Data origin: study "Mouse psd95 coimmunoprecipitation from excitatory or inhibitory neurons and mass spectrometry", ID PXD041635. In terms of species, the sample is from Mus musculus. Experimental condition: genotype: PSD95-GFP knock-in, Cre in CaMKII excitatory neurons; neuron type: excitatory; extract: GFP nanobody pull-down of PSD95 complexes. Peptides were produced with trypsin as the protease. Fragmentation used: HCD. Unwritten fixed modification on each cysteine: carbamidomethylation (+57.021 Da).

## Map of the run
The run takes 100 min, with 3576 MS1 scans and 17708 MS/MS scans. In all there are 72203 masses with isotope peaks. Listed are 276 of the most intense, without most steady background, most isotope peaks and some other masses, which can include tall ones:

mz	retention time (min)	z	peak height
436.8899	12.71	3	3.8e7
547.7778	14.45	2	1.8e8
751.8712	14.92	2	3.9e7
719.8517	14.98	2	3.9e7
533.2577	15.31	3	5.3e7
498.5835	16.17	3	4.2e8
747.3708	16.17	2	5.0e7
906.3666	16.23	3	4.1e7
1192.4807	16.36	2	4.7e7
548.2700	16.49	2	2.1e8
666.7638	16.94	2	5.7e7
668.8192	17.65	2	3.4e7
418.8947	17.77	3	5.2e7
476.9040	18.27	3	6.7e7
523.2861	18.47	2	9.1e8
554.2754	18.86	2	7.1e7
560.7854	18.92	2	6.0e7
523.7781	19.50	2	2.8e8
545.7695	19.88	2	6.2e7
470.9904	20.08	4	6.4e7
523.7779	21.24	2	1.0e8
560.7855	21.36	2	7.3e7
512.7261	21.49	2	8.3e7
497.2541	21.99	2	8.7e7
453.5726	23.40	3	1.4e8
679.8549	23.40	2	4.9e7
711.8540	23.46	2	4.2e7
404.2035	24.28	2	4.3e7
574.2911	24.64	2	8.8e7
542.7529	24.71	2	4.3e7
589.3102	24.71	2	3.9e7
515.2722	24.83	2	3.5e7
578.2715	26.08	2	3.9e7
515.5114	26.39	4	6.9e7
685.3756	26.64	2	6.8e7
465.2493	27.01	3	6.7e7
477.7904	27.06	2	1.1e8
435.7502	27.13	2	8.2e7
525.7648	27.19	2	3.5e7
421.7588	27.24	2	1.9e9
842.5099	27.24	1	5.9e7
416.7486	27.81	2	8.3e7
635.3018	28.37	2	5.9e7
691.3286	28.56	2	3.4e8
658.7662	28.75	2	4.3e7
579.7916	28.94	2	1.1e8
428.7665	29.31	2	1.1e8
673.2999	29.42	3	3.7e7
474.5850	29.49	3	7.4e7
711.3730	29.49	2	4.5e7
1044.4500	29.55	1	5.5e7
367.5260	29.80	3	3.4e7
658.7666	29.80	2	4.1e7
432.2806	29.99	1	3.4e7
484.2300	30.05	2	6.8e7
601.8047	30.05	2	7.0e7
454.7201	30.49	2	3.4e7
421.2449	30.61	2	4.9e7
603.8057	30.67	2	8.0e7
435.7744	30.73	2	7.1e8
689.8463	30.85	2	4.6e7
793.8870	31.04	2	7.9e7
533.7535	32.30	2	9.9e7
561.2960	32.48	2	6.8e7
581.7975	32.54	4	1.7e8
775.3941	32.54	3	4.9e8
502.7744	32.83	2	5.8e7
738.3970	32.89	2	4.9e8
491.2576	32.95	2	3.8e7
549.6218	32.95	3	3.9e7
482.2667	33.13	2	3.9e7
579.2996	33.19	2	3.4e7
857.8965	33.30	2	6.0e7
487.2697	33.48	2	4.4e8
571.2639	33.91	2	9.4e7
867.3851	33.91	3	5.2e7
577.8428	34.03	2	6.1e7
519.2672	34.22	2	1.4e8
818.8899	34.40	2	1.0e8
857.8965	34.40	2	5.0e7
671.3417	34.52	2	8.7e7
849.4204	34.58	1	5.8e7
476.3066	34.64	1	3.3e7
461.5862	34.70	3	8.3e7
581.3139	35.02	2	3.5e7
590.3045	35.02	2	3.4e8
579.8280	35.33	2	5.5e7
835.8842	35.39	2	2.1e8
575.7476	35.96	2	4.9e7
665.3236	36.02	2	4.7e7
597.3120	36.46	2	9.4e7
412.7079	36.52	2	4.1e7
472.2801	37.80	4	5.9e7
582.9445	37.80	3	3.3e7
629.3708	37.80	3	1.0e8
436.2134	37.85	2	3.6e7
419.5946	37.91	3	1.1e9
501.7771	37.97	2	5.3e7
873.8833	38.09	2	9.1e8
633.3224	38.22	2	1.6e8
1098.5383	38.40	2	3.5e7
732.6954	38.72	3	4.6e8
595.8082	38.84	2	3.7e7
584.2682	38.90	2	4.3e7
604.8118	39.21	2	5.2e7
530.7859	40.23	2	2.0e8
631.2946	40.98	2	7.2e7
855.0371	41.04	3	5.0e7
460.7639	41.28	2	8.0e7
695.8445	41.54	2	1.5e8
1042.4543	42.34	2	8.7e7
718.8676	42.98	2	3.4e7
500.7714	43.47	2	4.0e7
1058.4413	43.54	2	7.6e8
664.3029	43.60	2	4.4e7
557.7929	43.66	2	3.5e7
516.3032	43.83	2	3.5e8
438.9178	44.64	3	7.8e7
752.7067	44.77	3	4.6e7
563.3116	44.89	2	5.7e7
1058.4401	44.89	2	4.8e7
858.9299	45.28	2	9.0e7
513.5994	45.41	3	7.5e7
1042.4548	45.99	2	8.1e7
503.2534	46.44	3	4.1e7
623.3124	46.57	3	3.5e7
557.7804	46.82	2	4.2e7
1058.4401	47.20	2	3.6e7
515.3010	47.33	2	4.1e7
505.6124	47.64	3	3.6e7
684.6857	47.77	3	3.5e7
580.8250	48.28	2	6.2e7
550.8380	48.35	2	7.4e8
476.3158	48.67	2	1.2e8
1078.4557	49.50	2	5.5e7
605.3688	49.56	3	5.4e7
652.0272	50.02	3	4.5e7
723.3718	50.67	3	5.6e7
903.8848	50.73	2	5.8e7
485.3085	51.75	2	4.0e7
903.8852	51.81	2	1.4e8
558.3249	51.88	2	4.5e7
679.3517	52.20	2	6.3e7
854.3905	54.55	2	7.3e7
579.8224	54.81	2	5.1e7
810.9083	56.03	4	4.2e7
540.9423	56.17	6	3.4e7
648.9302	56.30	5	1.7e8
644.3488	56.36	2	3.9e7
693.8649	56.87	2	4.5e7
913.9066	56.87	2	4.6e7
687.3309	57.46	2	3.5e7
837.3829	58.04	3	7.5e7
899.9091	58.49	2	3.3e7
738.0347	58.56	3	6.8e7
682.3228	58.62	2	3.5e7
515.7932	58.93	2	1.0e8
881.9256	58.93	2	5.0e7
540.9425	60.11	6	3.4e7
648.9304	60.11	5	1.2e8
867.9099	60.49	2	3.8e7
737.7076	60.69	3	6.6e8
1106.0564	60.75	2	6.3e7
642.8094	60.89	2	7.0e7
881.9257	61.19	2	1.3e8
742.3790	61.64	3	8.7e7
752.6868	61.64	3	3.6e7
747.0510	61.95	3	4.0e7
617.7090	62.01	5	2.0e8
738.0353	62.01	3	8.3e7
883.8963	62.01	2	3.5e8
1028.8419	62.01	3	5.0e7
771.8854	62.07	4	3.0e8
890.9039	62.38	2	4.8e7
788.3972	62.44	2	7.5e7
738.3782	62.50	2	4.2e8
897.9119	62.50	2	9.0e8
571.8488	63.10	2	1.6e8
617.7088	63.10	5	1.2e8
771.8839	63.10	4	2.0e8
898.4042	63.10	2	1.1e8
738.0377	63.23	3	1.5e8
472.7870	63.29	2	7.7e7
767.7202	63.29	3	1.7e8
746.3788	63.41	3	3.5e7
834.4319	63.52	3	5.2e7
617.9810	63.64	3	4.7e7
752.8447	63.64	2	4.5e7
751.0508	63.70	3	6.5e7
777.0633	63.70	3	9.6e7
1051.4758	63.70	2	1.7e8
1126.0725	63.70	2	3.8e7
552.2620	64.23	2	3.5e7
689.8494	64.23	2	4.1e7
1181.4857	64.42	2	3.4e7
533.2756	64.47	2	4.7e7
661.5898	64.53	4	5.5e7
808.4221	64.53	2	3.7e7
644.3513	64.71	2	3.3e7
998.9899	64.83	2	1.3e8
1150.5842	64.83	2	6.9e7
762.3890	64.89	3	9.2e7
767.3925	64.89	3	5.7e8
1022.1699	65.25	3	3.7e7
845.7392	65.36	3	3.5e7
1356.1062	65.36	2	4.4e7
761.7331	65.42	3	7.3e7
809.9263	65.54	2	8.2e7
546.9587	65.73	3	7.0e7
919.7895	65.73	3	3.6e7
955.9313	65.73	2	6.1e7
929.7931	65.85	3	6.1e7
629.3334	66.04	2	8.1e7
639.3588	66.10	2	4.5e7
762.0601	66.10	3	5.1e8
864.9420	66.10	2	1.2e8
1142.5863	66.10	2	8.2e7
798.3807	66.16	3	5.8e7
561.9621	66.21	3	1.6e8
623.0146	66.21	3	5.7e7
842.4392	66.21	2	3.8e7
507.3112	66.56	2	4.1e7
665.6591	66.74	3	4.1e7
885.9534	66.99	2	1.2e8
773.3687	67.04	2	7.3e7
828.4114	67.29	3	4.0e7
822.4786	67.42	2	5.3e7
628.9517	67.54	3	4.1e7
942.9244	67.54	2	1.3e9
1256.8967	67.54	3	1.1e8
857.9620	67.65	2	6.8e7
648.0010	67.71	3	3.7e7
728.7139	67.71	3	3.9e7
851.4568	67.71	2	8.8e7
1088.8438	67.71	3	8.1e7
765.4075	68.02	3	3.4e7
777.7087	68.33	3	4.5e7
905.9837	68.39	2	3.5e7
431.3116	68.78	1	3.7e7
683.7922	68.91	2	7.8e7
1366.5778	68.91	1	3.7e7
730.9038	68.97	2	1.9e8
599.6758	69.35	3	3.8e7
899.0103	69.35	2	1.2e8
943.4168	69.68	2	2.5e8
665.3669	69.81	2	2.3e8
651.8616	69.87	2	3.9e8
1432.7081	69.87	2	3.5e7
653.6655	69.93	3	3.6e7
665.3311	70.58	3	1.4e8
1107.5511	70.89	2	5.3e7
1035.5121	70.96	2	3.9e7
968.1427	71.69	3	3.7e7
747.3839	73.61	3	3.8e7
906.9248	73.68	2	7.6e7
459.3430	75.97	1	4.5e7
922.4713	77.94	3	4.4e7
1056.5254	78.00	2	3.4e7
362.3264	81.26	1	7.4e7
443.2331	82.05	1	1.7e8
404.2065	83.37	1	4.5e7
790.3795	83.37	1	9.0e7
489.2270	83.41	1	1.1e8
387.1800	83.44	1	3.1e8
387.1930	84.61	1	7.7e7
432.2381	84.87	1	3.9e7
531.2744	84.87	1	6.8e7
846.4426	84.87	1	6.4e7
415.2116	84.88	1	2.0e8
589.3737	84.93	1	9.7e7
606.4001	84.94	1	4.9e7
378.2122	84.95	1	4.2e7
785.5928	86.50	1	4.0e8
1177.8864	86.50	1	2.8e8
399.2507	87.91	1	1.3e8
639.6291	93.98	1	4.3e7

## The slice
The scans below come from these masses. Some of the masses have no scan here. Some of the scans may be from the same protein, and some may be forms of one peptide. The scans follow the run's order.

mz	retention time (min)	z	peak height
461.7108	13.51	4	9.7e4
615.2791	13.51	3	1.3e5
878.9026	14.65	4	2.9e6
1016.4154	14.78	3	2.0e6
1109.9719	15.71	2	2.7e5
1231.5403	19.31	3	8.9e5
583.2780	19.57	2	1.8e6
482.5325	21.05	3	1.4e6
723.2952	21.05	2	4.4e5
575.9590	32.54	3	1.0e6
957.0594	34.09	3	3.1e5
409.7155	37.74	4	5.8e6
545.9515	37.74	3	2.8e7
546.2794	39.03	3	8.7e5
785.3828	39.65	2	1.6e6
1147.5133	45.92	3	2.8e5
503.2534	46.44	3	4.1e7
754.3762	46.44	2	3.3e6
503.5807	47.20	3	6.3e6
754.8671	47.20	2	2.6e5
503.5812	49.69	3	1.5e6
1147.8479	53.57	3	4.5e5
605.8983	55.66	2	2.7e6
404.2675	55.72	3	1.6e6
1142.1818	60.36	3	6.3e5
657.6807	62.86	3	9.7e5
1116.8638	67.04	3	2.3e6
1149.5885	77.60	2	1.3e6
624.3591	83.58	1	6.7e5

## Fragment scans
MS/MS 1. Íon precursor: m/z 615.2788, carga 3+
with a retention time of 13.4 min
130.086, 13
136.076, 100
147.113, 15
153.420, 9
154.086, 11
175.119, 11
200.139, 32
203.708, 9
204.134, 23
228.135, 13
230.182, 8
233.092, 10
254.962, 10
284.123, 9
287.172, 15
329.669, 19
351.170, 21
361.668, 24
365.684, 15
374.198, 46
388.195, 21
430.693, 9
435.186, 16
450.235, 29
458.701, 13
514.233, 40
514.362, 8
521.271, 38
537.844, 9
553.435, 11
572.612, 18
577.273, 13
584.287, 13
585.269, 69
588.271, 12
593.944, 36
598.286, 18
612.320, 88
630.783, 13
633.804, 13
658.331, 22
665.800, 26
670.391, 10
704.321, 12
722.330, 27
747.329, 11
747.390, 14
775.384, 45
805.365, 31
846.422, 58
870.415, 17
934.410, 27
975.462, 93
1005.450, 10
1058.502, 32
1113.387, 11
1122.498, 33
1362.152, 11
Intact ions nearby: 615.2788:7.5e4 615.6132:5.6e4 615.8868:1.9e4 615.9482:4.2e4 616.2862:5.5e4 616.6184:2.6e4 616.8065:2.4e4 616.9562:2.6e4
Top hit: NIRNNYAEM[Oxidation]HAYM[Oxidation]GK, 99%
Assignments: 130.086 [y1-NH3+]; 136.076 [Y immonium]; 147.113 [y1+]; 200.139 [a2+]; 204.134 [y2+]; 228.135 [b2+]; 287.172 [y3-CH4SO+]; 329.669 [y6-CH4SO++]; 351.170 [y3+]; 361.668 [y6++]; 388.195 [b6++]; 435.186 [y7++]; 450.235 [y4-CH4SO+]; 514.233 [y4+]; 521.271 [y5-CH4SO+]; 585.269 [y5+]; 593.944 [precursor-CH4SO+++]; 612.320 [b5+]; 658.331 [y6-CH4SO+]; 665.800 [b11++]; 722.330 [y6+]; 747.329 [b12++]; 747.390 [a6+]; 775.384 [b6+]; 805.365 [y7-CH4SO+]; 846.422 [b7+]; 934.410 [y8-CH4SO+]; 975.462 [b8+]; 1005.450 [y9-CH4SO+]; 1058.502 [b9-CH4SO+]; 1122.498 [b9+]

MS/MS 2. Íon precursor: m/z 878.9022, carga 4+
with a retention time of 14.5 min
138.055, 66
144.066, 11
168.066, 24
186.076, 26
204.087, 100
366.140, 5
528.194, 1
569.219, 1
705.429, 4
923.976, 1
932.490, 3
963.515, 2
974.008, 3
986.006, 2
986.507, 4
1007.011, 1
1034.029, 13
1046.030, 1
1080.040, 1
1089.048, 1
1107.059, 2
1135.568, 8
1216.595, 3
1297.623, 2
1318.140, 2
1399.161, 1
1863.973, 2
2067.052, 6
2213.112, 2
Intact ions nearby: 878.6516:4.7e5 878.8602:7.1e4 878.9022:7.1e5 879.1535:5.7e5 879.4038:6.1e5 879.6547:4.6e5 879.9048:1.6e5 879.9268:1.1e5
Top hit: none found

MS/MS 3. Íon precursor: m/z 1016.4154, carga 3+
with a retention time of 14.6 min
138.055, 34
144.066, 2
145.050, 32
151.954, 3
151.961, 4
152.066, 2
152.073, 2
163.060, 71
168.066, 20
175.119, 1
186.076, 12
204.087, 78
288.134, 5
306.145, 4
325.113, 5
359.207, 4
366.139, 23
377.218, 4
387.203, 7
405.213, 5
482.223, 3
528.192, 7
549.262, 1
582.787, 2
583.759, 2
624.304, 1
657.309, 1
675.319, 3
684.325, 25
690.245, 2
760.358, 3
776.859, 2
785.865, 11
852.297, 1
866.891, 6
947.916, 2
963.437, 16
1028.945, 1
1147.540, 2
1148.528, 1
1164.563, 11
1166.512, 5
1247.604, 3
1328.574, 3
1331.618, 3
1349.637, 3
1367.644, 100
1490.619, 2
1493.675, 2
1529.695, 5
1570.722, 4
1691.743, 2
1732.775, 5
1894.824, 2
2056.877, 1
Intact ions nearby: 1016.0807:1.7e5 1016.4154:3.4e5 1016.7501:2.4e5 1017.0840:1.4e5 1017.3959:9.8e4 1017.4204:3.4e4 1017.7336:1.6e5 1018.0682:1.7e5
Top hit: FGTVPNGSTER carrying about 1882 Da of N-glycan of unsettled composition, taking the precursor as the M+1 isotope peak, 90%
Assignments: 138.055 [oxonium HexNAc fragment]; 144.066 [oxonium HexNAc fragment]; 168.066 [oxonium HexNAc-2H2O]; 175.119 [y1+]; 186.076 [oxonium HexNAc-H2O]; 204.087 [oxonium HexNAc]; 288.134 [b3-H2O+]; 306.145 [b3+]; 366.139 [oxonium HexHexNAc]; 377.218 [a4+]; 387.203 [b4-H2O+]; 405.213 [b4+]; 528.192 [oxonium Hex2HexNAc]; 549.262 [y5+]; 582.787 [Y0++]; 684.325 [Y1++]; 760.358 [b8+]; 785.865 [Y2++]; 866.891 [Y3++]; 947.916 [Y4++]; 1028.945 [Y5++]; 1164.563 [Y0+]; 1367.644 [Y1+]; 1570.722 [Y2+]; 1732.775 [Y3+]; 1894.824 [Y4+]; 2056.877 [Y5+]

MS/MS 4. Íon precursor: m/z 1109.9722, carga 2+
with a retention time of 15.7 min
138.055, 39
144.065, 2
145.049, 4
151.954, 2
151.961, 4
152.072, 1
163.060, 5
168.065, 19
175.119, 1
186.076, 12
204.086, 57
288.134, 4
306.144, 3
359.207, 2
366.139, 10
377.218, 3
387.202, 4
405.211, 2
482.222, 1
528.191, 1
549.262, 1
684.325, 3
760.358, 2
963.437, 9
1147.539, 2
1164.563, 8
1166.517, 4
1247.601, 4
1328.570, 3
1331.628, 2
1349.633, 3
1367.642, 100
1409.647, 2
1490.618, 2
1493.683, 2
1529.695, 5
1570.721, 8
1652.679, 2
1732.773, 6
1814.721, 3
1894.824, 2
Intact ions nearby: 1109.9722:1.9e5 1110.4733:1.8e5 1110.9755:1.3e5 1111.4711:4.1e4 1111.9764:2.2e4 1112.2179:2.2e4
Top hit: FGTVPN[Glycan:HexNAc2Hex4]GSTER, 90%
Assignments: 138.055 [oxonium HexNAc fragment]; 144.065 [oxonium HexNAc fragment]; 168.065 [oxonium HexNAc-2H2O]; 175.119 [y1+]; 186.076 [oxonium HexNAc-H2O]; 204.086 [oxonium HexNAc]; 288.134 [b3-H2O+]; 306.144 [b3+]; 366.139 [oxonium HexHexNAc]; 377.218 [a4+]; 387.202 [b4-H2O+]; 405.211 [b4+]; 528.191 [oxonium Hex2HexNAc]; 549.262 [y5+]; 684.325 [Y1++]; 760.358 [b8+]; 1164.563 [Y0+]; 1367.642 [Y1+]; 1570.721 [Y2+]; 1732.773 [Y3+]; 1894.824 [Y4+]

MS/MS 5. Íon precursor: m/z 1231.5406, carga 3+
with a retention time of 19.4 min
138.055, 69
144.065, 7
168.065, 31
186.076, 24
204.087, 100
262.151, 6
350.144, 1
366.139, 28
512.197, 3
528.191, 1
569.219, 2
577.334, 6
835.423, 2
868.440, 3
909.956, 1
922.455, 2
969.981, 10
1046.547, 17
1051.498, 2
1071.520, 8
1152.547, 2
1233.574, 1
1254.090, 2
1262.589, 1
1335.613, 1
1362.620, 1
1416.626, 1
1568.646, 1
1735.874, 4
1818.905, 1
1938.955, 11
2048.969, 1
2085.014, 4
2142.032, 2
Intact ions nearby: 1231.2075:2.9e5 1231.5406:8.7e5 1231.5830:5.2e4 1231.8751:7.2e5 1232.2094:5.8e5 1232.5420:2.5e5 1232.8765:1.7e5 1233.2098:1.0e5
Top hit: IISENKTDEEPGYIK, glycosylated (about 1956 Da of glycan, composition uncertain), taking the precursor as the M+1 isotope peak, 90%
Assignments: 138.055 [oxonium HexNAc fragment]; 144.065 [oxonium HexNAc fragment]; 168.065 [oxonium HexNAc-2H2O]; 186.076 [oxonium HexNAc-H2O]; 204.087 [oxonium HexNAc]; 366.139 [oxonium HexHexNAc]; 512.197 [oxonium HexHexNAcFuc]; 528.191 [oxonium Hex2HexNAc]; 577.334 [y5+]; 835.423 [y7+]; 868.440 [Y0++]; 969.981 [Y1++]; 1051.498 [y9+]; 1071.520 [Y2++]; 1152.547 [Y3++]; 1233.574 [Y4++]; 1735.874 [Y0+]; 1938.955 [Y1+]; 2085.014 [Y1+Fuc+]; 2142.032 [Y2+]

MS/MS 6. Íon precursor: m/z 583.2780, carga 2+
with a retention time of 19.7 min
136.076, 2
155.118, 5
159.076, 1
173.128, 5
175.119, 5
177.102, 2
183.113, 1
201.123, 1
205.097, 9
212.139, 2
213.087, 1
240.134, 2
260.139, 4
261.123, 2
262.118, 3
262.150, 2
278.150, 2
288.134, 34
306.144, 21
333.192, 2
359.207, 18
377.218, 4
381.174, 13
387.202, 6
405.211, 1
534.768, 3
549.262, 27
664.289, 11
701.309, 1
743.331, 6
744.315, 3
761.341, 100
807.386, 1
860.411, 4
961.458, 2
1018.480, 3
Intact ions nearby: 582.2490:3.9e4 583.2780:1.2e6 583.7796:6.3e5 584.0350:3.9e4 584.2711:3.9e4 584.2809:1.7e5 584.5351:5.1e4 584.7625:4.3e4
Top hit: FGTVPN[Deamidated]GSTER, 98%
Assignments: 159.076 [int. GT]; 173.128 [int. TV-CO]; 175.119 [y1+]; 177.102 [a2+]; 183.113 [int. TV-H2O]; 201.123 [int. TV]; 205.097 [b2+]; 213.087 [int. PN[Deamidated]]; 278.150 [a3+]; 288.134 [b3-H2O+]; 306.144 [b3+]; 377.218 [a4+]; 381.174 [y7++]; 387.202 [b4-H2O+]; 405.211 [b4+]; 549.262 [y5+]; 664.289 [y6+]; 743.331 [b8-H2O+]; 744.315 [b8-NH3+]; 761.341 [b8+]; 860.411 [y8+]; 961.458 [y9+]; 1018.480 [y10+]

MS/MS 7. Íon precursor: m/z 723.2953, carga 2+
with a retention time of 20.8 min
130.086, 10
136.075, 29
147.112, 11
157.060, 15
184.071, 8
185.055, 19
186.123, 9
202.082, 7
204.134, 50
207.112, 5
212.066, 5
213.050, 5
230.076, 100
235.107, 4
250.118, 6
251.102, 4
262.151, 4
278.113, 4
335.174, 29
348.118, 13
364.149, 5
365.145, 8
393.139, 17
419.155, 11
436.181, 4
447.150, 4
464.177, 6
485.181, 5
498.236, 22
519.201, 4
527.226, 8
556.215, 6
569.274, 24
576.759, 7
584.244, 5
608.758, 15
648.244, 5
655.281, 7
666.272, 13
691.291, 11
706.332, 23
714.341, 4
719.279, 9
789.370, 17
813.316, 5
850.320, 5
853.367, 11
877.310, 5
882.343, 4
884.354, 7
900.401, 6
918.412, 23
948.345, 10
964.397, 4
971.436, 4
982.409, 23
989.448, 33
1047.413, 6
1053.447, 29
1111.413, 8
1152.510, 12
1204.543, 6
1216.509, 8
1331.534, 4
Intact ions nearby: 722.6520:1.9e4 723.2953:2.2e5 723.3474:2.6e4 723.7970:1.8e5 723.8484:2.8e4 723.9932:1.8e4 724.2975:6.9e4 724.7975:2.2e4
Top hit: NN[Deamidated]YAEM[Oxidation]HAYMGK, 95%; N[Deamidated]NYAEM[Oxidation]HAYMGK, 5%
Assignments, assuming the first: 130.086 [y1-NH3+]; 136.075 [Y immonium]; 147.112 [y1+]; 186.123 [y2-H2O+]; 202.082 [a2+]; 204.134 [y2+]; 207.112 [int. YA-CO]; 212.066 [b2-H2O+]; 213.050 [b2-NH3+]; 230.076 [b2+]; 235.107 [int. YA]; 335.174 [y3+]; 348.118 [int. AEM[Oxidation]]; 364.149 [int. YAE]; 365.145 [a3+]; 393.139 [b3+]; 436.181 [a4+]; 447.150 [b4-NH3+]; 464.177 [b4+]; 485.181 [int. AEM[Oxidation]H]; 498.236 [y4+]; 519.201 [int. M[Oxidation]HAY]; 527.226 [y9++]; 556.215 [b9++]; 569.274 [y5+]; 576.759 [y10-CH4SO++]; 608.758 [y10++]; 666.272 [y11++]; 691.291 [precursor-CH4SO++]; 706.332 [y6+]; 789.370 [y7-CH4SO+]; 813.316 [b7-CH4SO+]; 853.367 [y7+]; 877.310 [b7+]; 884.354 [b8-CH4SO+]; 918.412 [y8-CH4SO+]; 948.345 [b8+]; 964.397 [y8-H2O+]; 982.409 [y8+]; 989.448 [y9-CH4SO+]; 1047.413 [b9-CH4SO+]; 1053.447 [y9+]; 1111.413 [b9+]; 1152.510 [y10-CH4SO+]; 1216.509 [y10+]; 1331.534 [y11+]

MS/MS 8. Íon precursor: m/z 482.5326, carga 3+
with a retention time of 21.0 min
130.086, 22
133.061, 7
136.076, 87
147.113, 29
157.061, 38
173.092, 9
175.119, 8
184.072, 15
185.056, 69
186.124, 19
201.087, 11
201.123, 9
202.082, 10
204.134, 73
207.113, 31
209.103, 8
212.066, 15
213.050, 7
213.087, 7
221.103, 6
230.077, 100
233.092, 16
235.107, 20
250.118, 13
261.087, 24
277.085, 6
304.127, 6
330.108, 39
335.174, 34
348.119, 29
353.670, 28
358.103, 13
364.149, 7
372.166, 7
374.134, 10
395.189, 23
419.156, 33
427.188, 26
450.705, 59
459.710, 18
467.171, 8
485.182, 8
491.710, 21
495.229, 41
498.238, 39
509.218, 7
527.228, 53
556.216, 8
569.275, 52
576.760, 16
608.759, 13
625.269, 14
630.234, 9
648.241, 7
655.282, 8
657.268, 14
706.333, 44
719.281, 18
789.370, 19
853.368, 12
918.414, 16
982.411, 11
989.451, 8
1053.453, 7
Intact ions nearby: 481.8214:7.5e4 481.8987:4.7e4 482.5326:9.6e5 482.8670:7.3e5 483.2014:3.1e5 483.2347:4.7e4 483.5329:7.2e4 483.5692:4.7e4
Same neutral mass as scan 7, at another charge and at about the same time. A modification may sit on another residue here, which would move the fragments between the two sites. Shared peaks include scan 7's y4+, y5+, y6+, y7+, y8+, y9+, y9++ and y10++.
Top hit: N[Deamidated]NYAEM[Oxidation]HAYMGK, 55%; NN[Deamidated]YAEM[Oxidation]HAYMGK, 40%
Assignments, assuming the first: 130.086 [y1-NH3+]; 136.076 [Y immonium]; 147.113 [y1+]; 173.092 [int. AE-CO]; 186.124 [y2-H2O+]; 201.087 [int. AE]; 202.082 [a2+]; 204.134 [y2+]; 207.113 [int. YA-CO]; 209.103 [int. HA]; 212.066 [b2-H2O+]; 213.050 [b2-NH3+]; 230.077 [b2+]; 235.107 [int. YA]; 277.085 [int. EM[Oxidation]]; 335.174 [y3+]; 353.670 [y6++]; 364.149 [int. YAE]; 372.166 [int. HAY]; 395.189 [y7-CH4SO++]; 427.188 [y7++]; 459.710 [y8-CH4SO++]; 485.182 [int. AEM[Oxidation]H]; 491.710 [y8++]; 495.229 [y9-CH4SO++]; 498.238 [y4+]; 527.228 [y9++]; 556.216 [b9++]; 569.275 [y5+]; 576.760 [y10-CH4SO++]; 608.759 [y10++]; 657.268 [y11-NH3++]; 706.333 [y6+]; 789.370 [y7-CH4SO+]; 853.368 [y7+]; 918.414 [y8-CH4SO+]; 982.411 [y8+]; 989.451 [y9-CH4SO+]; 1053.453 [y9+]

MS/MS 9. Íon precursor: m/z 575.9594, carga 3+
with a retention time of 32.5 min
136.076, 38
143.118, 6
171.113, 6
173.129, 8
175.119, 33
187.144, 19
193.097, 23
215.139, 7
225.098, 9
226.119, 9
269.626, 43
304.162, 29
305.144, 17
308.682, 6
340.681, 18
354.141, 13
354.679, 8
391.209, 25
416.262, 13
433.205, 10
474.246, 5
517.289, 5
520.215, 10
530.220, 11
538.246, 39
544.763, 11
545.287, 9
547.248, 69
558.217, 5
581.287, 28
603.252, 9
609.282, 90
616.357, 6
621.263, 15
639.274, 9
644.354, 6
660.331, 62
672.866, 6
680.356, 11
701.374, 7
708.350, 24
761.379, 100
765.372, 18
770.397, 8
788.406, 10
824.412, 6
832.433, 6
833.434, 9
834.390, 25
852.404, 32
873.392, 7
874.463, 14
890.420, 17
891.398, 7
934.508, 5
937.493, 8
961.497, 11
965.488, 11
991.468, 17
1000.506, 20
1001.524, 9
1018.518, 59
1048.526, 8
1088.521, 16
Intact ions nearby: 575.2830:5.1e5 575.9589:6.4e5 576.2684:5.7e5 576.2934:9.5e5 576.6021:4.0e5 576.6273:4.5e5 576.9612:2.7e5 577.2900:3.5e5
Top hit: RAYM[Oxidation]AVGSLTINEER, 99%
Assignments: 136.076 [Y immonium]; 143.118 [int. AV-CO]; 171.113 [int. AV]; 175.119 [y1+]; 187.144 [int. LT-CO]; 215.139 [int. LT]; 269.626 [b4++]; 304.162 [y2+]; 305.144 [b5++]; 354.679 [b6++]; 391.209 [b3+]; 433.205 [y3+]; 474.246 [b9-H2O++]; 530.220 [y4-NH3+]; 538.246 [b4+]; 545.287 [b5-CH4SO+]; 547.248 [y4+]; 581.287 [a5+]; 609.282 [b5+]; 644.354 [b6-CH4SO+]; 660.331 [y5+]; 680.356 [a6+]; 701.374 [b7-CH4SO+]; 708.350 [b6+]; 761.379 [y6+]; 765.372 [b7+]; 788.406 [b8-CH4SO+]; 824.412 [a8+]; 834.390 [b8-H2O+]; 852.404 [b8+]; 874.463 [y7+]; 937.493 [a9+]; 961.497 [y8+]; 965.488 [b9+]; 1000.506 [y9-H2O+]; 1018.518 [y9+]; 1048.526 [b10-H2O+]

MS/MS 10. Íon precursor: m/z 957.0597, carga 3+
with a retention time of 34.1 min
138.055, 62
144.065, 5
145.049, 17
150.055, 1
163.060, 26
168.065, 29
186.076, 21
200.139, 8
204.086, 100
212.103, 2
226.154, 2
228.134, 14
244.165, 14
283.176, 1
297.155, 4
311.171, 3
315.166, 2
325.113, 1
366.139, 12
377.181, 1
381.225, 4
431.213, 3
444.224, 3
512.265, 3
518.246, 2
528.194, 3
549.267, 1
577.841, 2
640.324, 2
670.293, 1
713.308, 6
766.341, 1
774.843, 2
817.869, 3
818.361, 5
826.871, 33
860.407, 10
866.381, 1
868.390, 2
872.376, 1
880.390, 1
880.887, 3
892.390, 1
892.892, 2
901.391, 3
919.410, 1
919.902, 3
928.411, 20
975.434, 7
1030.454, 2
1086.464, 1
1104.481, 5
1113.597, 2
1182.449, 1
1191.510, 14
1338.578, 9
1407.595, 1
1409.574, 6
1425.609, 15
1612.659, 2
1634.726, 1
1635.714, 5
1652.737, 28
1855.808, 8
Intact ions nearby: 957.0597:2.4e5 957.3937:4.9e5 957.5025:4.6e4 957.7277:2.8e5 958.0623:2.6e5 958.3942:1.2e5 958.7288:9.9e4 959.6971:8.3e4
Top hit: N[Glycan:HexNAc2Hex5]LSFSEDGYQMHPK, 90%
Assignments: 138.055 [oxonium HexNAc fragment]; 144.065 [oxonium HexNAc fragment]; 168.065 [oxonium HexNAc-2H2O]; 186.076 [oxonium HexNAc-H2O]; 200.139 [a2+]; 204.086 [oxonium HexNAc]; 226.154 [y2-H2O+]; 228.134 [b2+]; 244.165 [y2+]; 297.155 [b3-H2O+]; 315.166 [b3+]; 366.139 [oxonium HexHexNAc]; 381.225 [y3+]; 444.224 [b4-H2O+]; 512.265 [y4+]; 528.194 [oxonium Hex2HexNAc]; 549.267 [b5+]; 640.324 [y5+]; 713.308 [y12++]; 826.871 [Y0++]; 860.407 [y7+]; 928.411 [Y1++]; 975.434 [y8+]; 1086.464 [y9-H2O+]; 1104.481 [y9+]; 1191.510 [y10+]; 1338.578 [y11+]; 1407.595 [y12-H2O+]; 1409.574 [b12+]; 1425.609 [y12+]; 1652.737 [Y0+]; 1855.808 [Y1+]

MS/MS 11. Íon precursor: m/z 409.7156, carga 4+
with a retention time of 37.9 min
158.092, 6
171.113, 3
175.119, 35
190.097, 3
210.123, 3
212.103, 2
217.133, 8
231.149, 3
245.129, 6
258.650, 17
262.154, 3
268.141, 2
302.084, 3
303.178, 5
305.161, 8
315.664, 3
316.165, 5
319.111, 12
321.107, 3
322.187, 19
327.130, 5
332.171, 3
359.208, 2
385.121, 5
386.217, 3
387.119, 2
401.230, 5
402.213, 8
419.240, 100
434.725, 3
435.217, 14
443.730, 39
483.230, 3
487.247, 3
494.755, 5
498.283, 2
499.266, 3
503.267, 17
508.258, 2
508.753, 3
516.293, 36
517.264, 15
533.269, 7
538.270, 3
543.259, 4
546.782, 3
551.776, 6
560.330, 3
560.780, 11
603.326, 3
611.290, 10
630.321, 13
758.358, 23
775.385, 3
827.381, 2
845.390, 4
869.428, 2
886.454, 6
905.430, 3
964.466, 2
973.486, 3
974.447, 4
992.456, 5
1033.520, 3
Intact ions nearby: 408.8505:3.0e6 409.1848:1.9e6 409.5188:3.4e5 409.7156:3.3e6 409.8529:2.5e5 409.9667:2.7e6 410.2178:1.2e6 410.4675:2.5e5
Top hit: KFQRPNDFSPPFR, 99%
Assignments: 158.092 [y1-NH3+]; 175.119 [y1+]; 210.123 [y3++]; 212.103 [int. PN]; 217.133 [int. PF-CO]; 245.129 [int. PF]; 258.650 [y4++]; 305.161 [y2-NH3+]; 322.187 [y2+]; 327.130 [int. PND]; 386.217 [b6++]; 401.230 [y3-H2O+]; 402.213 [y3-NH3+]; 419.240 [y3+]; 434.725 [b7-H2O++]; 435.217 [b7-NH3++]; 443.730 [b7++]; 483.230 [int. RPND]; 498.283 [y4-H2O+]; 499.266 [y4-NH3+]; 508.258 [b8-H2O++]; 508.753 [b8-NH3++]; 516.293 [y4+]; 517.264 [b8++]; 551.776 [b9-H2O++]; 560.330 [b4+]; 560.780 [b9++]; 603.326 [y5+]; 869.428 [b7-NH3+]; 886.454 [b7+]; 1033.520 [b8+]

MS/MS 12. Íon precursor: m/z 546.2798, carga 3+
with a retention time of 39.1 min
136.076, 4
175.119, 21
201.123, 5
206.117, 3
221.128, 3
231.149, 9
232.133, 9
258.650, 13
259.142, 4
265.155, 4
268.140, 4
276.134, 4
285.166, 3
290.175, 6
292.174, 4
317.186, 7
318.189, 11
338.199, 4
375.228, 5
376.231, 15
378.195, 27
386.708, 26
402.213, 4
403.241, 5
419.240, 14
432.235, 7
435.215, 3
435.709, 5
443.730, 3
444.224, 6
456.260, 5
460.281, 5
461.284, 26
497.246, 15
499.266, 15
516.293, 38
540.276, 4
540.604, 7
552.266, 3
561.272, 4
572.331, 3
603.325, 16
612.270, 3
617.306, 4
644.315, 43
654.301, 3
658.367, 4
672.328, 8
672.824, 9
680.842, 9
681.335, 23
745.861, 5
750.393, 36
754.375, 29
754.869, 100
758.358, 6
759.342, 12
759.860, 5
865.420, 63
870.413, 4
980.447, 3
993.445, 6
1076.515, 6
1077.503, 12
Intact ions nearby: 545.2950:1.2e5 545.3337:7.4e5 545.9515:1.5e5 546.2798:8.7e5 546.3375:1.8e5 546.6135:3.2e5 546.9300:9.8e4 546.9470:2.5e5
Against scan 11, the neutral mass is about 0.98 Da heavier. Shared peaks include that scan's y1+, y3+, y4+, y4++ and y5+. Moved by the same mass, divided by the ion's charge: scan 11's b6++ to 386.708, b7++ to 444.224, b9++ to 561.272.
Top hit: KFQRPN[Deamidated]DFSPPFR, 95%
Assignments: 175.119 [y1+]; 258.650 [y4++]; 259.142 [b2-NH3+]; 276.134 [int. FQ]; 285.166 [int. QR]; 376.231 [a3+]; 378.195 [b6-NH3++]; 386.708 [b6++]; 402.213 [y3-NH3+]; 419.240 [y3+]; 432.235 [int. FQR]; 435.215 [b7-H2O++]; 435.709 [b7-NH3++]; 444.224 [b7++]; 497.246 [int. QRPN[Deamidated]]; 499.266 [y4-NH3+]; 516.293 [y4+]; 540.276 [precursor-H2O+++]; 540.604 [precursor-NH3+++]; 552.266 [b9-H2O++]; 561.272 [b9++]; 603.325 [y5+]; 617.306 [y10++]; 672.328 [y11-H2O++]; 672.824 [y11-NH3++]; 681.335 [y11++]; 745.861 [y12-H2O++]; 750.393 [y6+]; 754.869 [y12++]; 865.420 [y7+]; 870.413 [b7-NH3+]; 980.447 [y8+]; 1077.503 [y9+]

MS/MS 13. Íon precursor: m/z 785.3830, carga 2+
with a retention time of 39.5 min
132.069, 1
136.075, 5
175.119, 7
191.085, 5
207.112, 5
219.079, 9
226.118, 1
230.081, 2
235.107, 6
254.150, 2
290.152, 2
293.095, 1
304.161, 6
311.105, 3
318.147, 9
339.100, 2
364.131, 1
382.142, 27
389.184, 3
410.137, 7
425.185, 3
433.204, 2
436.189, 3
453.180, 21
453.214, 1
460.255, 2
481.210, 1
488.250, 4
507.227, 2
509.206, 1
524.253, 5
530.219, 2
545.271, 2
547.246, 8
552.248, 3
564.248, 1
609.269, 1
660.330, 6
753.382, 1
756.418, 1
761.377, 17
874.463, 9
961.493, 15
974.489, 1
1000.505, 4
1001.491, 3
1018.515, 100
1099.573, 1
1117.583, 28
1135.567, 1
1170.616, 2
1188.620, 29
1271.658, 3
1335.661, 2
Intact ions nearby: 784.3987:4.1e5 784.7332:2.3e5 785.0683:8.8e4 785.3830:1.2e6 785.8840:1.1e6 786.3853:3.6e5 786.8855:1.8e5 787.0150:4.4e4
Compared with scan 9, this peptide measures about 156.10 Da lighter. Recurring here: that scan's y2+, y3+, y4+, y5+, y6+, y7+, y8+ and y9+. Moved by the same mass: that scan's b3+ to 235.107 (b2+ here), b4+ to 382.142 (b3+ here), b5+ to 453.180 (b4+ here), b6+ to 552.248 (b5+ here), b7+ to 609.269 (b6+ here).
Top hit: AYM[Oxidation]AVGSLTINEER, 99%
Assignments: 136.075 [Y immonium]; 175.119 [y1+]; 191.085 [int. M[Oxidation]A-CO]; 207.112 [a2+]; 219.079 [int. M[Oxidation]A]; 235.107 [b2+]; 304.161 [y2+]; 311.105 [int. YM[Oxidation]]; 318.147 [b3-CH4SO+]; 364.131 [b3-H2O+]; 382.142 [b3+]; 389.184 [b4-CH4SO+]; 425.185 [a4+]; 433.204 [y3+]; 453.180 [b4+]; 481.210 [int. YM[Oxidation]AV]; 488.250 [b5-CH4SO+]; 524.253 [a5+]; 530.219 [y4-NH3+]; 545.271 [b6-CH4SO+]; 547.246 [y4+]; 552.248 [b5+]; 609.269 [b6+]; 660.330 [y5+]; 753.382 [precursor-CH4SO++]; 761.377 [y6+]; 874.463 [y7+]; 961.493 [y8+]; 1000.505 [y9-H2O+]; 1001.491 [y9-NH3+]; 1018.515 [y9+]; 1099.573 [y10-H2O+]; 1117.583 [y10+]; 1170.616 [y11-H2O+]; 1188.620 [y11+]; 1271.658 [y12-CH4SO+]; 1335.661 [y12+]

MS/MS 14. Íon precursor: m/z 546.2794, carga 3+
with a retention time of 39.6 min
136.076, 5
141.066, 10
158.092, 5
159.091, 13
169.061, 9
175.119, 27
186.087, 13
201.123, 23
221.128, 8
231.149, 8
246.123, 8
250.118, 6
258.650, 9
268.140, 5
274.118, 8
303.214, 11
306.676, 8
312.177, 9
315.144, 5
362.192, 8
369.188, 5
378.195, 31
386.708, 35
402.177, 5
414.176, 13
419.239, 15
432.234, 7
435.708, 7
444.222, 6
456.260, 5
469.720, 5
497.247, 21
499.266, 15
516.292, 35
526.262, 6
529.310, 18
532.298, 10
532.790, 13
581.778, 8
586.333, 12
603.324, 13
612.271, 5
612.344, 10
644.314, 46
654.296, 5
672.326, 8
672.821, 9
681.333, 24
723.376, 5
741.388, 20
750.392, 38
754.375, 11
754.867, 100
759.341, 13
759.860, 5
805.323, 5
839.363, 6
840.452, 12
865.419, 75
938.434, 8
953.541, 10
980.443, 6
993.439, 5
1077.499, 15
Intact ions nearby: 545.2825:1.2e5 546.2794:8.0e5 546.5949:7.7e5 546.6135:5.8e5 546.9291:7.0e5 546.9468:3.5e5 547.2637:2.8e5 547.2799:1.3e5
Same precursor as scan 12. Recurring here: that scan's y4++, y5+, y6+, y7+, y8+, y9+, y11++ and y12++.
Top hit: KFQRPN[Deamidated]DFSPPFR, 98%
Assignments: 158.092 [y1-NH3+]; 175.119 [y1+]; 258.650 [y4++]; 369.188 [int. RPN[Deamidated]]; 378.195 [b6-NH3++]; 386.708 [b6++]; 419.239 [y3+]; 432.234 [int. FQR]; 435.708 [b7-NH3++]; 444.222 [b7++]; 497.247 [int. QRPN[Deamidated]]; 499.266 [y4-NH3+]; 516.292 [y4+]; 603.324 [y5+]; 672.326 [y11-H2O++]; 672.821 [y11-NH3++]; 681.333 [y11++]; 750.392 [y6+]; 754.867 [y12++]; 865.419 [y7+]; 980.443 [y8+]; 1077.499 [y9+]

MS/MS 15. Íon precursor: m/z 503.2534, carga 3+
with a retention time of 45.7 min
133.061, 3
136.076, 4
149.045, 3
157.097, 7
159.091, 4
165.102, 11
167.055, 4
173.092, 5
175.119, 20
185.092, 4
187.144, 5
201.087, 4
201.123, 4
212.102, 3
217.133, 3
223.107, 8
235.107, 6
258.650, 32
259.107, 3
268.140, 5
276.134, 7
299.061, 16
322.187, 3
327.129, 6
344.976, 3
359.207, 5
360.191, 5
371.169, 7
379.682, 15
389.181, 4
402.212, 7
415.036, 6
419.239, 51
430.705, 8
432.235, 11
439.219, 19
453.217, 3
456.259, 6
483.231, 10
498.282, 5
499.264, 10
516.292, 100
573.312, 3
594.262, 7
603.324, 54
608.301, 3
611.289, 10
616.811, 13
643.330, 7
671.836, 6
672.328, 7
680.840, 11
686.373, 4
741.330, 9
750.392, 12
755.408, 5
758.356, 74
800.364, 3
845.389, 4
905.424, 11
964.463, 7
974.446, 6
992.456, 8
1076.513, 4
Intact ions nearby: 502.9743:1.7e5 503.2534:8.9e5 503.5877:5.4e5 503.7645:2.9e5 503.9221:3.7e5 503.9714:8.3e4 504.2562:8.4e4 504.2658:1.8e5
Relative to scan 11, the neutral mass is about 128.09 Da lighter. Recurring here: scan 11's y1+, y2+, y3+, y4+, y4++ and y5+. Shifted by that mass, divided by the ion's charge: that scan's b4+ to 432.235 (b3+ here), b7+ to 758.356 (b6+ here), b7++ to 379.682 (b6++ here), b8+ to 905.424 (b7+ here), b8++ to 453.217 (b7++ here).
Top hit: FQRPNDFSPPFR, 99%
Assignments: 157.097 [int. SP-CO]; 175.119 [y1+]; 185.092 [int. SP]; 212.102 [int. PN]; 235.107 [int. FS]; 258.650 [y4++]; 259.107 [b2-NH3+]; 276.134 [b2+]; 322.187 [y2+]; 327.129 [int. PND]; 371.169 [b6-NH3++]; 379.682 [b6++]; 402.212 [y3-NH3+]; 419.239 [y3+]; 432.235 [b3+]; 453.217 [b7++]; 483.231 [int. RPND]; 498.282 [y4-H2O+]; 499.264 [y4-NH3+]; 516.292 [y4+]; 603.324 [y5+]; 608.301 [y10-NH3++]; 616.811 [y10++]; 643.330 [b5+]; 671.836 [y11-H2O++]; 672.328 [y11-NH3++]; 680.840 [y11++]; 741.330 [b6-NH3+]; 750.392 [y6+]; 758.356 [b6+]; 905.424 [b7+]; 964.463 [a8+]; 974.446 [b8-H2O+]; 992.456 [b8+]; 1076.513 [y9+]

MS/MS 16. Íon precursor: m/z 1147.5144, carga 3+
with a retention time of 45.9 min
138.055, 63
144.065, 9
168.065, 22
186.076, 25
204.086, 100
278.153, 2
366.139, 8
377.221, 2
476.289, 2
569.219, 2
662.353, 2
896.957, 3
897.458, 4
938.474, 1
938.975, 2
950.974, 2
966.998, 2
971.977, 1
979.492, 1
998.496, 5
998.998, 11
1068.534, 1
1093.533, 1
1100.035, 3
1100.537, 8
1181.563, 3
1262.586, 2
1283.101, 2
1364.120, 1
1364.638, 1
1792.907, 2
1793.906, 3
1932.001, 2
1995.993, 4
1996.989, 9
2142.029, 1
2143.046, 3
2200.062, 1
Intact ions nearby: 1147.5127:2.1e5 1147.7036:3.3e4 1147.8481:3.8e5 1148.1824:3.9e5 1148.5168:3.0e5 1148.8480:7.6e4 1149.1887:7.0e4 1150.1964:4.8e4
Top hit: KIN[Glycan:HexNAc5Hex3Fuc1]GTWNGM[Oxidation]IGEVVMK, 90%
Assignments: 138.055 [oxonium HexNAc fragment]; 144.065 [oxonium HexNAc fragment]; 168.065 [oxonium HexNAc-2H2O]; 186.076 [oxonium HexNAc-H2O]; 204.086 [oxonium HexNAc]; 278.153 [y2+]; 366.139 [oxonium HexHexNAc]; 377.221 [y3+]; 476.289 [y4+]; 662.353 [y6+]; 896.957 [Y0++]; 897.458 [Y0++ M+1]; 979.492 [y9+]; 998.496 [Y1++]; 998.998 [Y1++ M+1]; 1093.533 [y10+]; 1100.035 [Y2++]; 1262.586 [y11-NH3+]; 1792.907 [Y0+]; 1793.906 [Y0+ M+1]; 1995.993 [Y1+]; 1996.989 [Y1+ M+1]; 2142.029 [Y1+Fuc+]; 2143.046 [Y1+Fuc+ M+1]

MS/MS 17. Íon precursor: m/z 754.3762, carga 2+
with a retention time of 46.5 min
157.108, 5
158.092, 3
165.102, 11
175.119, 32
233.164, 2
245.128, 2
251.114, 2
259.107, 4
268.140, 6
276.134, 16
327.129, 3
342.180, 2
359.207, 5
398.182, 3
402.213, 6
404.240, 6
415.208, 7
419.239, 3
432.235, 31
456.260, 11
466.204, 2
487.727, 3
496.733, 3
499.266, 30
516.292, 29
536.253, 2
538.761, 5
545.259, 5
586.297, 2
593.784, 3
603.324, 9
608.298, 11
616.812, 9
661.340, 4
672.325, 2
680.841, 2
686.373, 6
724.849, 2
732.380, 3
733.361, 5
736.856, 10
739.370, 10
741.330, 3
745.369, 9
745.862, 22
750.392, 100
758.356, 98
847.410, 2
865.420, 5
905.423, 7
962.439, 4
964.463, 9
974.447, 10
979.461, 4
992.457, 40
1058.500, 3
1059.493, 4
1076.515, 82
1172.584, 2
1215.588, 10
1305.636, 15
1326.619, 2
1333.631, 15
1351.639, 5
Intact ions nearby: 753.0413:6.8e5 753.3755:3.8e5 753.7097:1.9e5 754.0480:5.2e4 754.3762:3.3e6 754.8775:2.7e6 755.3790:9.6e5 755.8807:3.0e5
The same neutral mass as scan 15, in a different charge state. The peaks in common include that scan's y1+, y3+, y4+, y5+, y6+, y9+, y10++ and y11++.
Top hit: FQRPNDFSPPFR, 99%
Assignments: 157.108 [y1-H2O+]; 158.092 [y1-NH3+]; 175.119 [y1+]; 245.128 [int. PF]; 259.107 [b2-NH3+]; 276.134 [b2+]; 327.129 [int. PND]; 342.180 [int. PPF]; 402.213 [y3-NH3+]; 404.240 [a3+]; 415.208 [b3-NH3+]; 419.239 [y3+]; 432.235 [b3+]; 487.727 [b8-H2O++]; 496.733 [b8++]; 499.266 [y4-NH3+]; 516.292 [y4+]; 536.253 [b9-H2O++]; 538.761 [y9++]; 545.259 [b9++]; 586.297 [y5-NH3+]; 593.784 [b10++]; 603.324 [y5+]; 608.298 [y10-NH3++]; 616.812 [y10++]; 672.325 [y11-NH3++]; 680.841 [y11++]; 732.380 [y6-H2O+]; 733.361 [y6-NH3+]; 741.330 [b6-NH3+]; 745.369 [precursor-H2O++]; 745.862 [precursor-NH3++]; 750.392 [y6+]; 758.356 [b6+]; 847.410 [y7-H2O+]; 865.420 [y7+]; 905.423 [b7+]; 962.439 [y8-NH3+]; 964.463 [a8+]; 974.447 [b8-H2O+]; 979.461 [y8+]; 992.457 [b8+]; 1058.500 [y9-H2O+]; 1059.493 [y9-NH3+]; 1076.515 [y9+]; 1215.588 [y10-NH3+]; 1305.636 [a11+]; 1333.631 [b11+]

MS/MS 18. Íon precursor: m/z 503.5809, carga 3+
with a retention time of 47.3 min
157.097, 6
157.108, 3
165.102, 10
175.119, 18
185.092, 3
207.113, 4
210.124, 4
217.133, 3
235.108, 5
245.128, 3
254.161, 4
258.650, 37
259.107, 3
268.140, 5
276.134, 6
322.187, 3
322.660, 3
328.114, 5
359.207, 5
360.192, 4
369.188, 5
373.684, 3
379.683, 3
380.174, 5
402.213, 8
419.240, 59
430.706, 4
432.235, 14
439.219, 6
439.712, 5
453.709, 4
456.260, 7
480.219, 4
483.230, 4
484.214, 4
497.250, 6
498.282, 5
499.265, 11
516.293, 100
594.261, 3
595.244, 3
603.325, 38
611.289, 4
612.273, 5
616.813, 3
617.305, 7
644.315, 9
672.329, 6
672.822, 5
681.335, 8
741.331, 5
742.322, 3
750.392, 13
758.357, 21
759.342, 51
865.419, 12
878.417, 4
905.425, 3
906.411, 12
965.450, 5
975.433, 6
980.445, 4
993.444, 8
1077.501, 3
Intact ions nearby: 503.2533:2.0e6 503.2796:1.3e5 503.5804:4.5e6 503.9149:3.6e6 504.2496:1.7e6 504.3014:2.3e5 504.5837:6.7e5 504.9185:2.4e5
Relative to scan 15, this peptide measures about 0.98 Da heavier. The peaks in common include scan 15's b3+, y1+, y2+, y3+, y4+, y4++, y5+ and y6+. Moved by the same mass, divided by the ion's charge: scan 15's b5+ to 644.315, b6+ to 759.342, b6++ to 380.174, b7+ to 906.411, b7++ to 453.709.
Top hit: FQRPN[Deamidated]DFSPPFR, 99%
Assignments: 157.097 [int. SP-CO]; 157.108 [y1-H2O+]; 175.119 [y1+]; 185.092 [int. SP]; 207.113 [int. FS-CO]; 210.124 [y3++]; 217.133 [int. PF-CO]; 235.108 [int. FS]; 245.128 [int. PF]; 254.161 [int. RP]; 258.650 [y4++]; 259.107 [b2-NH3+]; 276.134 [b2+]; 322.187 [y2+]; 322.660 [b5++]; 328.114 [int. PN[Deamidated]D]; 369.188 [int. RPN[Deamidated]]; 380.174 [b6++]; 402.213 [y3-NH3+]; 419.240 [y3+]; 432.235 [b3+]; 453.709 [b7++]; 484.214 [int. RPN[Deamidated]D]; 497.250 [int. QRPN[Deamidated]]; 498.282 [y4-H2O+]; 499.265 [y4-NH3+]; 516.293 [y4+]; 603.325 [y5+]; 617.305 [y10++]; 644.315 [b5+]; 672.329 [y11-H2O++]; 672.822 [y11-NH3++]; 681.335 [y11++]; 741.331 [b6-H2O+]; 742.322 [b6-NH3+]; 750.392 [y6+]; 759.342 [b6+]; 865.419 [y7+]; 878.417 [a7+]; 906.411 [b7+]; 965.450 [a8+]; 975.433 [b8-H2O+]; 980.445 [y8+]; 993.444 [b8+]; 1077.501 [y9+]

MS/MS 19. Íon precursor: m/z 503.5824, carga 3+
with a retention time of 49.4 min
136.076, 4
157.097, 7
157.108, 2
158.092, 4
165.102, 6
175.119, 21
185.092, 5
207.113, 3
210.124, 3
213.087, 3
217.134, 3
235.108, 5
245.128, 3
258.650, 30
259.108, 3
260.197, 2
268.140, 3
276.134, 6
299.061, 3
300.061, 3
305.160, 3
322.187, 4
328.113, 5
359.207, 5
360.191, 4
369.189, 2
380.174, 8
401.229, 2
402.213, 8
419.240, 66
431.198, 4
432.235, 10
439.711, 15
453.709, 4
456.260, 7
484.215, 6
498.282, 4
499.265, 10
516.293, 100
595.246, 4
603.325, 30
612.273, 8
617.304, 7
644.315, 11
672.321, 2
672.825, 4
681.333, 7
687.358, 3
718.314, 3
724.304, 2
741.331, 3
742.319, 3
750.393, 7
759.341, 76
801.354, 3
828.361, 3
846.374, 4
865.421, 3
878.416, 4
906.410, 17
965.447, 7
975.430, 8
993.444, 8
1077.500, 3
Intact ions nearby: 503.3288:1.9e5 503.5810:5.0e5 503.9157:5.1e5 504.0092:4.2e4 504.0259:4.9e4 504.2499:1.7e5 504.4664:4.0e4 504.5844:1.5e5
The same precursor as scan 18, but 2 min later. The peaks in common include that scan's y4+, y4++, y5+, y6+, y7+, y9+, y10++ and y11++.
Top hit: FQRPN[Deamidated]DFSPPFR, 95%
Assignments: 157.097 [int. SP-CO]; 157.108 [y1-H2O+]; 158.092 [y1-NH3+]; 175.119 [y1+]; 185.092 [int. SP]; 207.113 [int. FS-CO]; 210.124 [y3++]; 213.087 [int. PN[Deamidated]]; 217.134 [int. PF-CO]; 235.108 [int. FS]; 245.128 [int. PF]; 258.650 [y4++]; 259.108 [b2-NH3+]; 276.134 [b2+]; 305.160 [y2-NH3+]; 322.187 [y2+]; 328.113 [int. PN[Deamidated]D]; 369.189 [int. RPN[Deamidated]]; 380.174 [b6++]; 401.229 [y3-H2O+]; 402.213 [y3-NH3+]; 419.240 [y3+]; 432.235 [b3+]; 453.709 [b7++]; 484.215 [int. RPN[Deamidated]D]; 498.282 [y4-H2O+]; 499.265 [y4-NH3+]; 516.293 [y4+]; 603.325 [y5+]; 617.304 [y10++]; 644.315 [b5+]; 672.321 [y11-H2O++]; 672.825 [y11-NH3++]; 681.333 [y11++]; 741.331 [b6-H2O+]; 742.319 [b6-NH3+]; 750.393 [y6+]; 759.341 [b6+]; 865.421 [y7+]; 878.416 [a7+]; 906.410 [b7+]; 965.447 [a8+]; 975.430 [b8-H2O+]; 993.444 [b8+]; 1077.500 [y9+]

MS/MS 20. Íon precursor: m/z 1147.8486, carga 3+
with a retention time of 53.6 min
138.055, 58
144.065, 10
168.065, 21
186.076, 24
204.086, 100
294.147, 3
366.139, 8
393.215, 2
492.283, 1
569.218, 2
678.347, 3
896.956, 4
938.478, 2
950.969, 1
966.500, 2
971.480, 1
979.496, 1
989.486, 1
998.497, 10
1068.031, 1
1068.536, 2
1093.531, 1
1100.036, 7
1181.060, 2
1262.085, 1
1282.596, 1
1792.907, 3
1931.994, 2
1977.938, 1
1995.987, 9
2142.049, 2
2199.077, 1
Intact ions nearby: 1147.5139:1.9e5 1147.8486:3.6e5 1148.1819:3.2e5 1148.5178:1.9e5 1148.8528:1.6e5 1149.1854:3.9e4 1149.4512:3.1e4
Top hit: KIN[Glycan:HexNAc5Hex3Fuc1]GTWNGMIGEVVM[Oxidation]K selected as M+1, 90%
Assignments: 138.055 [oxonium HexNAc fragment]; 144.065 [oxonium HexNAc fragment]; 168.065 [oxonium HexNAc-2H2O]; 186.076 [oxonium HexNAc-H2O]; 204.086 [oxonium HexNAc]; 294.147 [y2+]; 366.139 [oxonium HexHexNAc]; 393.215 [y3+]; 492.283 [y4+]; 678.347 [y6+]; 896.956 [Y0++]; 979.496 [y9+]; 998.497 [Y1++]; 1093.531 [y10+]; 1100.036 [Y2++]; 1181.060 [Y3++]; 1262.085 [Y4++]; 1792.907 [Y0+]; 1995.987 [Y1+]; 2142.049 [Y1+Fuc+]; 2199.077 [Y2+]

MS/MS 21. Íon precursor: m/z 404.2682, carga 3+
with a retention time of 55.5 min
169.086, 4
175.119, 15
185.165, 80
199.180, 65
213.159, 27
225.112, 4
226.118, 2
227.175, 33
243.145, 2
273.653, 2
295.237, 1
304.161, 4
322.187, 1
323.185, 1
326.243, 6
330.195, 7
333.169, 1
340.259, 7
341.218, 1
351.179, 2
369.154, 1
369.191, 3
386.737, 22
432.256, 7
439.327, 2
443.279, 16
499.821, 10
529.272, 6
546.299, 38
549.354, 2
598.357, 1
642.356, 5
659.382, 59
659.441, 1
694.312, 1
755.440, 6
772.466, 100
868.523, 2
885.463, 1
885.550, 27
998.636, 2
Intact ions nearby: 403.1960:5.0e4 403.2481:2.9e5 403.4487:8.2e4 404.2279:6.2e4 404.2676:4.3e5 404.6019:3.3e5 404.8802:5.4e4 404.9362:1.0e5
Top hit: LVIILLNKER, 99%
Assignments: 175.119 [y1+]; 185.165 [a2+]; 199.180 [int. II-CO]; 213.159 [b2+]; 227.175 [int. II]; 243.145 [int. NK]; 273.653 [y4++]; 304.161 [y2+]; 326.243 [b3+]; 330.195 [y5++]; 340.259 [int. IIL]; 341.218 [int. LLN]; 386.737 [y6++]; 432.256 [y3+]; 439.327 [b4+]; 443.279 [y7++]; 499.821 [y8++]; 529.272 [y4-NH3+]; 546.299 [y4+]; 549.354 [y9++]; 642.356 [y5-NH3+]; 659.382 [y5+]; 755.440 [y6-NH3+]; 772.466 [y6+]; 868.523 [y7-NH3+]; 885.550 [y7+]; 998.636 [y8+]

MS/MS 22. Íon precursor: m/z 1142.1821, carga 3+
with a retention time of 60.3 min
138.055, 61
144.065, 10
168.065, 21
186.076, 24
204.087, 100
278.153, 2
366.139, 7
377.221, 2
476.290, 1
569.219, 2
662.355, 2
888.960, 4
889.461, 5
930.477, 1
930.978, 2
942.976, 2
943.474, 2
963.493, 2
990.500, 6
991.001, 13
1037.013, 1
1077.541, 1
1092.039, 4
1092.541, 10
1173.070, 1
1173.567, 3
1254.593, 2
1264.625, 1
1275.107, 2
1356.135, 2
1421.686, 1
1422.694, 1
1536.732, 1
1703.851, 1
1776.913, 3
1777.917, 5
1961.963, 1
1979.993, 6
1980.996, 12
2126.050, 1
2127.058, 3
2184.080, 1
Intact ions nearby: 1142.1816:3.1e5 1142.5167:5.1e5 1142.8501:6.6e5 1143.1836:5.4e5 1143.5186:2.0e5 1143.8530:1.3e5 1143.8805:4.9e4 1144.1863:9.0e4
Top hit: KIN[Glycan:HexNAc5Hex3Fuc1]GTWNGMIGEVVMK, 90%
Assignments: 138.055 [oxonium HexNAc fragment]; 144.065 [oxonium HexNAc fragment]; 168.065 [oxonium HexNAc-2H2O]; 186.076 [oxonium HexNAc-H2O]; 204.087 [oxonium HexNAc]; 278.153 [y2+]; 366.139 [oxonium HexHexNAc]; 377.221 [y3+]; 476.290 [y4+]; 662.355 [y6+]; 888.960 [Y0++]; 889.461 [Y0++ M+1]; 963.493 [y9+]; 990.500 [Y1++]; 991.001 [Y1++ M+1]; 1077.541 [y10+]; 1092.039 [Y2++]; 1092.541 [Y2++ M+1]; 1173.070 [Y3++]; 1421.686 [y13+]; 1422.694 [y13+ M+1]; 1776.913 [Y0+]; 1777.917 [Y0+ M+1]; 1979.993 [Y1+]; 1980.996 [Y1+ M+1]; 2126.050 [Y1+Fuc+]; 2127.058 [Y1+Fuc+ M+1]

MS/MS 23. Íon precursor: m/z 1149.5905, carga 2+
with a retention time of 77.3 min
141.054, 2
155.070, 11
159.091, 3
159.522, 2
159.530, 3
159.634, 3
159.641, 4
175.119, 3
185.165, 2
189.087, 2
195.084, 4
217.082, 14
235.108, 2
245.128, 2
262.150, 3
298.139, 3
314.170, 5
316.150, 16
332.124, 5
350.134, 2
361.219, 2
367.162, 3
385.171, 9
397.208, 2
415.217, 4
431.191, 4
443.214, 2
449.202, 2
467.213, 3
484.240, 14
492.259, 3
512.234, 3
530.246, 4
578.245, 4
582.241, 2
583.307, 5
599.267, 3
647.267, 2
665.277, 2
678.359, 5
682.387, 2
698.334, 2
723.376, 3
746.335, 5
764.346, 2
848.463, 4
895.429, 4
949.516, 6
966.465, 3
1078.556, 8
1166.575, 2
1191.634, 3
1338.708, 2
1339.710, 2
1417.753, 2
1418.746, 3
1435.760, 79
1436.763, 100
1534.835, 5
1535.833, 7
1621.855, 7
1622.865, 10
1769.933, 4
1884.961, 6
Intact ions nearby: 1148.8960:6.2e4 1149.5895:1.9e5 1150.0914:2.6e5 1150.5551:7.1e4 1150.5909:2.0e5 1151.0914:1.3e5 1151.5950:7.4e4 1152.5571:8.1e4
Top hit: SEVVDFSVPFIETGISVMVSR, 99%
Assignments: 175.119 [y1+]; 189.087 [a2+]; 217.082 [b2+]; 235.108 [int. FS]; 245.128 [int. PF]; 262.150 [y2+]; 298.139 [b3-H2O+]; 314.170 [int. VVD]; 316.150 [b3+]; 332.124 [int. DFS-H2O]; 350.134 [int. DFS]; 361.219 [y3+]; 397.208 [b4-H2O+]; 415.217 [b4+]; 443.214 [int. EVVD]; 449.202 [int. VDFS]; 492.259 [y4+]; 512.234 [b5-H2O+]; 530.246 [b5+]; 678.359 [y6+]; 746.335 [b7-H2O+]; 764.346 [b7+]; 848.463 [y8+]; 949.516 [y9+]; 1078.556 [y10+]; 1191.634 [y11+]; 1338.708 [y12+]; 1339.710 [y12+ M+1]; 1417.753 [y13-H2O+]; 1418.746 [y13-H2O+ M+1]; 1435.760 [y13+]; 1436.763 [y13+ M+1]; 1534.835 [y14+]; 1535.833 [y14+ M+1]; 1621.855 [y15+]; 1622.865 [y15+ M+1]

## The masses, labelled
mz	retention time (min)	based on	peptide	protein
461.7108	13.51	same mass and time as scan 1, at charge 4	NIRNNYAEM[Oxidation]HAYM[Oxidation]GK	Grin2b
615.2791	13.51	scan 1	NIRNNYAEM[Oxidation]HAYM[Oxidation]GK	Grin2b
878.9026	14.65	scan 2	unknown	-
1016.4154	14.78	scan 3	FGTVPNGSTER carrying about 1882 Da of N-glycan of unsettled composition, taking the precursor as the M+1 isotope peak	Grin2b (or a close relative)
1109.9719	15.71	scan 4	FGTVPN[Glycan:HexNAc2Hex4]GSTER	Grin2b (or a close relative)
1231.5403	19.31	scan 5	IISENKTDEEPGYIK carrying about 1956 Da of N-glycan of unsettled composition, taking the precursor as the M+1 isotope peak	Grin2b
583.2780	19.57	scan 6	FGTVPN[Deamidated]GSTER	Grin2b (or a close relative)
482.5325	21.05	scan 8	N[Deamidated]NYAEM[Oxidation]HAYMGK (site uncertain)	Grin2b
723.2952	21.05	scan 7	NN[Deamidated]YAEM[Oxidation]HAYMGK (site uncertain)	Grin2b
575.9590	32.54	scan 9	RAYM[Oxidation]AVGSLTINEER	Grin2b
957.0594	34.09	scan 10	N[Glycan:HexNAc2Hex5]LSFSEDGYQMHPK	Grin2b
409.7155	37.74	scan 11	KFQRPNDFSPPFR	Grin2b
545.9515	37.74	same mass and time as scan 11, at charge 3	KFQRPNDFSPPFR	Grin2b
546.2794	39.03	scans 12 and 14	KFQRPN[Deamidated]DFSPPFR	Grin2b
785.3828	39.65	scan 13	AYM[Oxidation]AVGSLTINEER	Grin2b
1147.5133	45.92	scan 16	KIN[Glycan:HexNAc5Hex3Fuc1]GTWNGM[Oxidation]IGEVVMK	Grin2b
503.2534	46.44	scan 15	FQRPNDFSPPFR	Grin2b
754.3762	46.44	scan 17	FQRPNDFSPPFR	Grin2b
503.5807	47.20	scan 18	FQRPN[Deamidated]DFSPPFR	Grin2b
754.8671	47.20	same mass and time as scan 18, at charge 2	FQRPN[Deamidated]DFSPPFR	Grin2b
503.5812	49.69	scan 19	FQRPN[Deamidated]DFSPPFR	Grin2b
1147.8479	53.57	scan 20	KIN[Glycan:HexNAc5Hex3Fuc1]GTWNGMIGEVVM[Oxidation]K selected as M+1	Grin2b
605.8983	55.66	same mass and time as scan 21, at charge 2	LVIILLNKER	Grin2b
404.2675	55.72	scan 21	LVIILLNKER	Grin2b
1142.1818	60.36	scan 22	KIN[Glycan:HexNAc5Hex3Fuc1]GTWNGMIGEVVMK	Grin2b
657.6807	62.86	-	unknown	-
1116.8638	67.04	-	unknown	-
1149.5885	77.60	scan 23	SEVVDFSVPFIETGISVMVSR	Grin2b
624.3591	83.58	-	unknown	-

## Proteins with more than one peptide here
- Scans 1, 3, 4, 5, 6, 7, 8, 9, 10, 11, 12, 13, 14, 15, 16, 17, 18, 19, 20, 21, 22 and 23: 12 peptides of Glutamate receptor ionotropic, NMDA 2B (Grin2b, Q01097). These scans cover residues 348-371, 440-454, 489-540 and 670-708 of its 1482 residues. 1 of the peptides could also come from a close relative.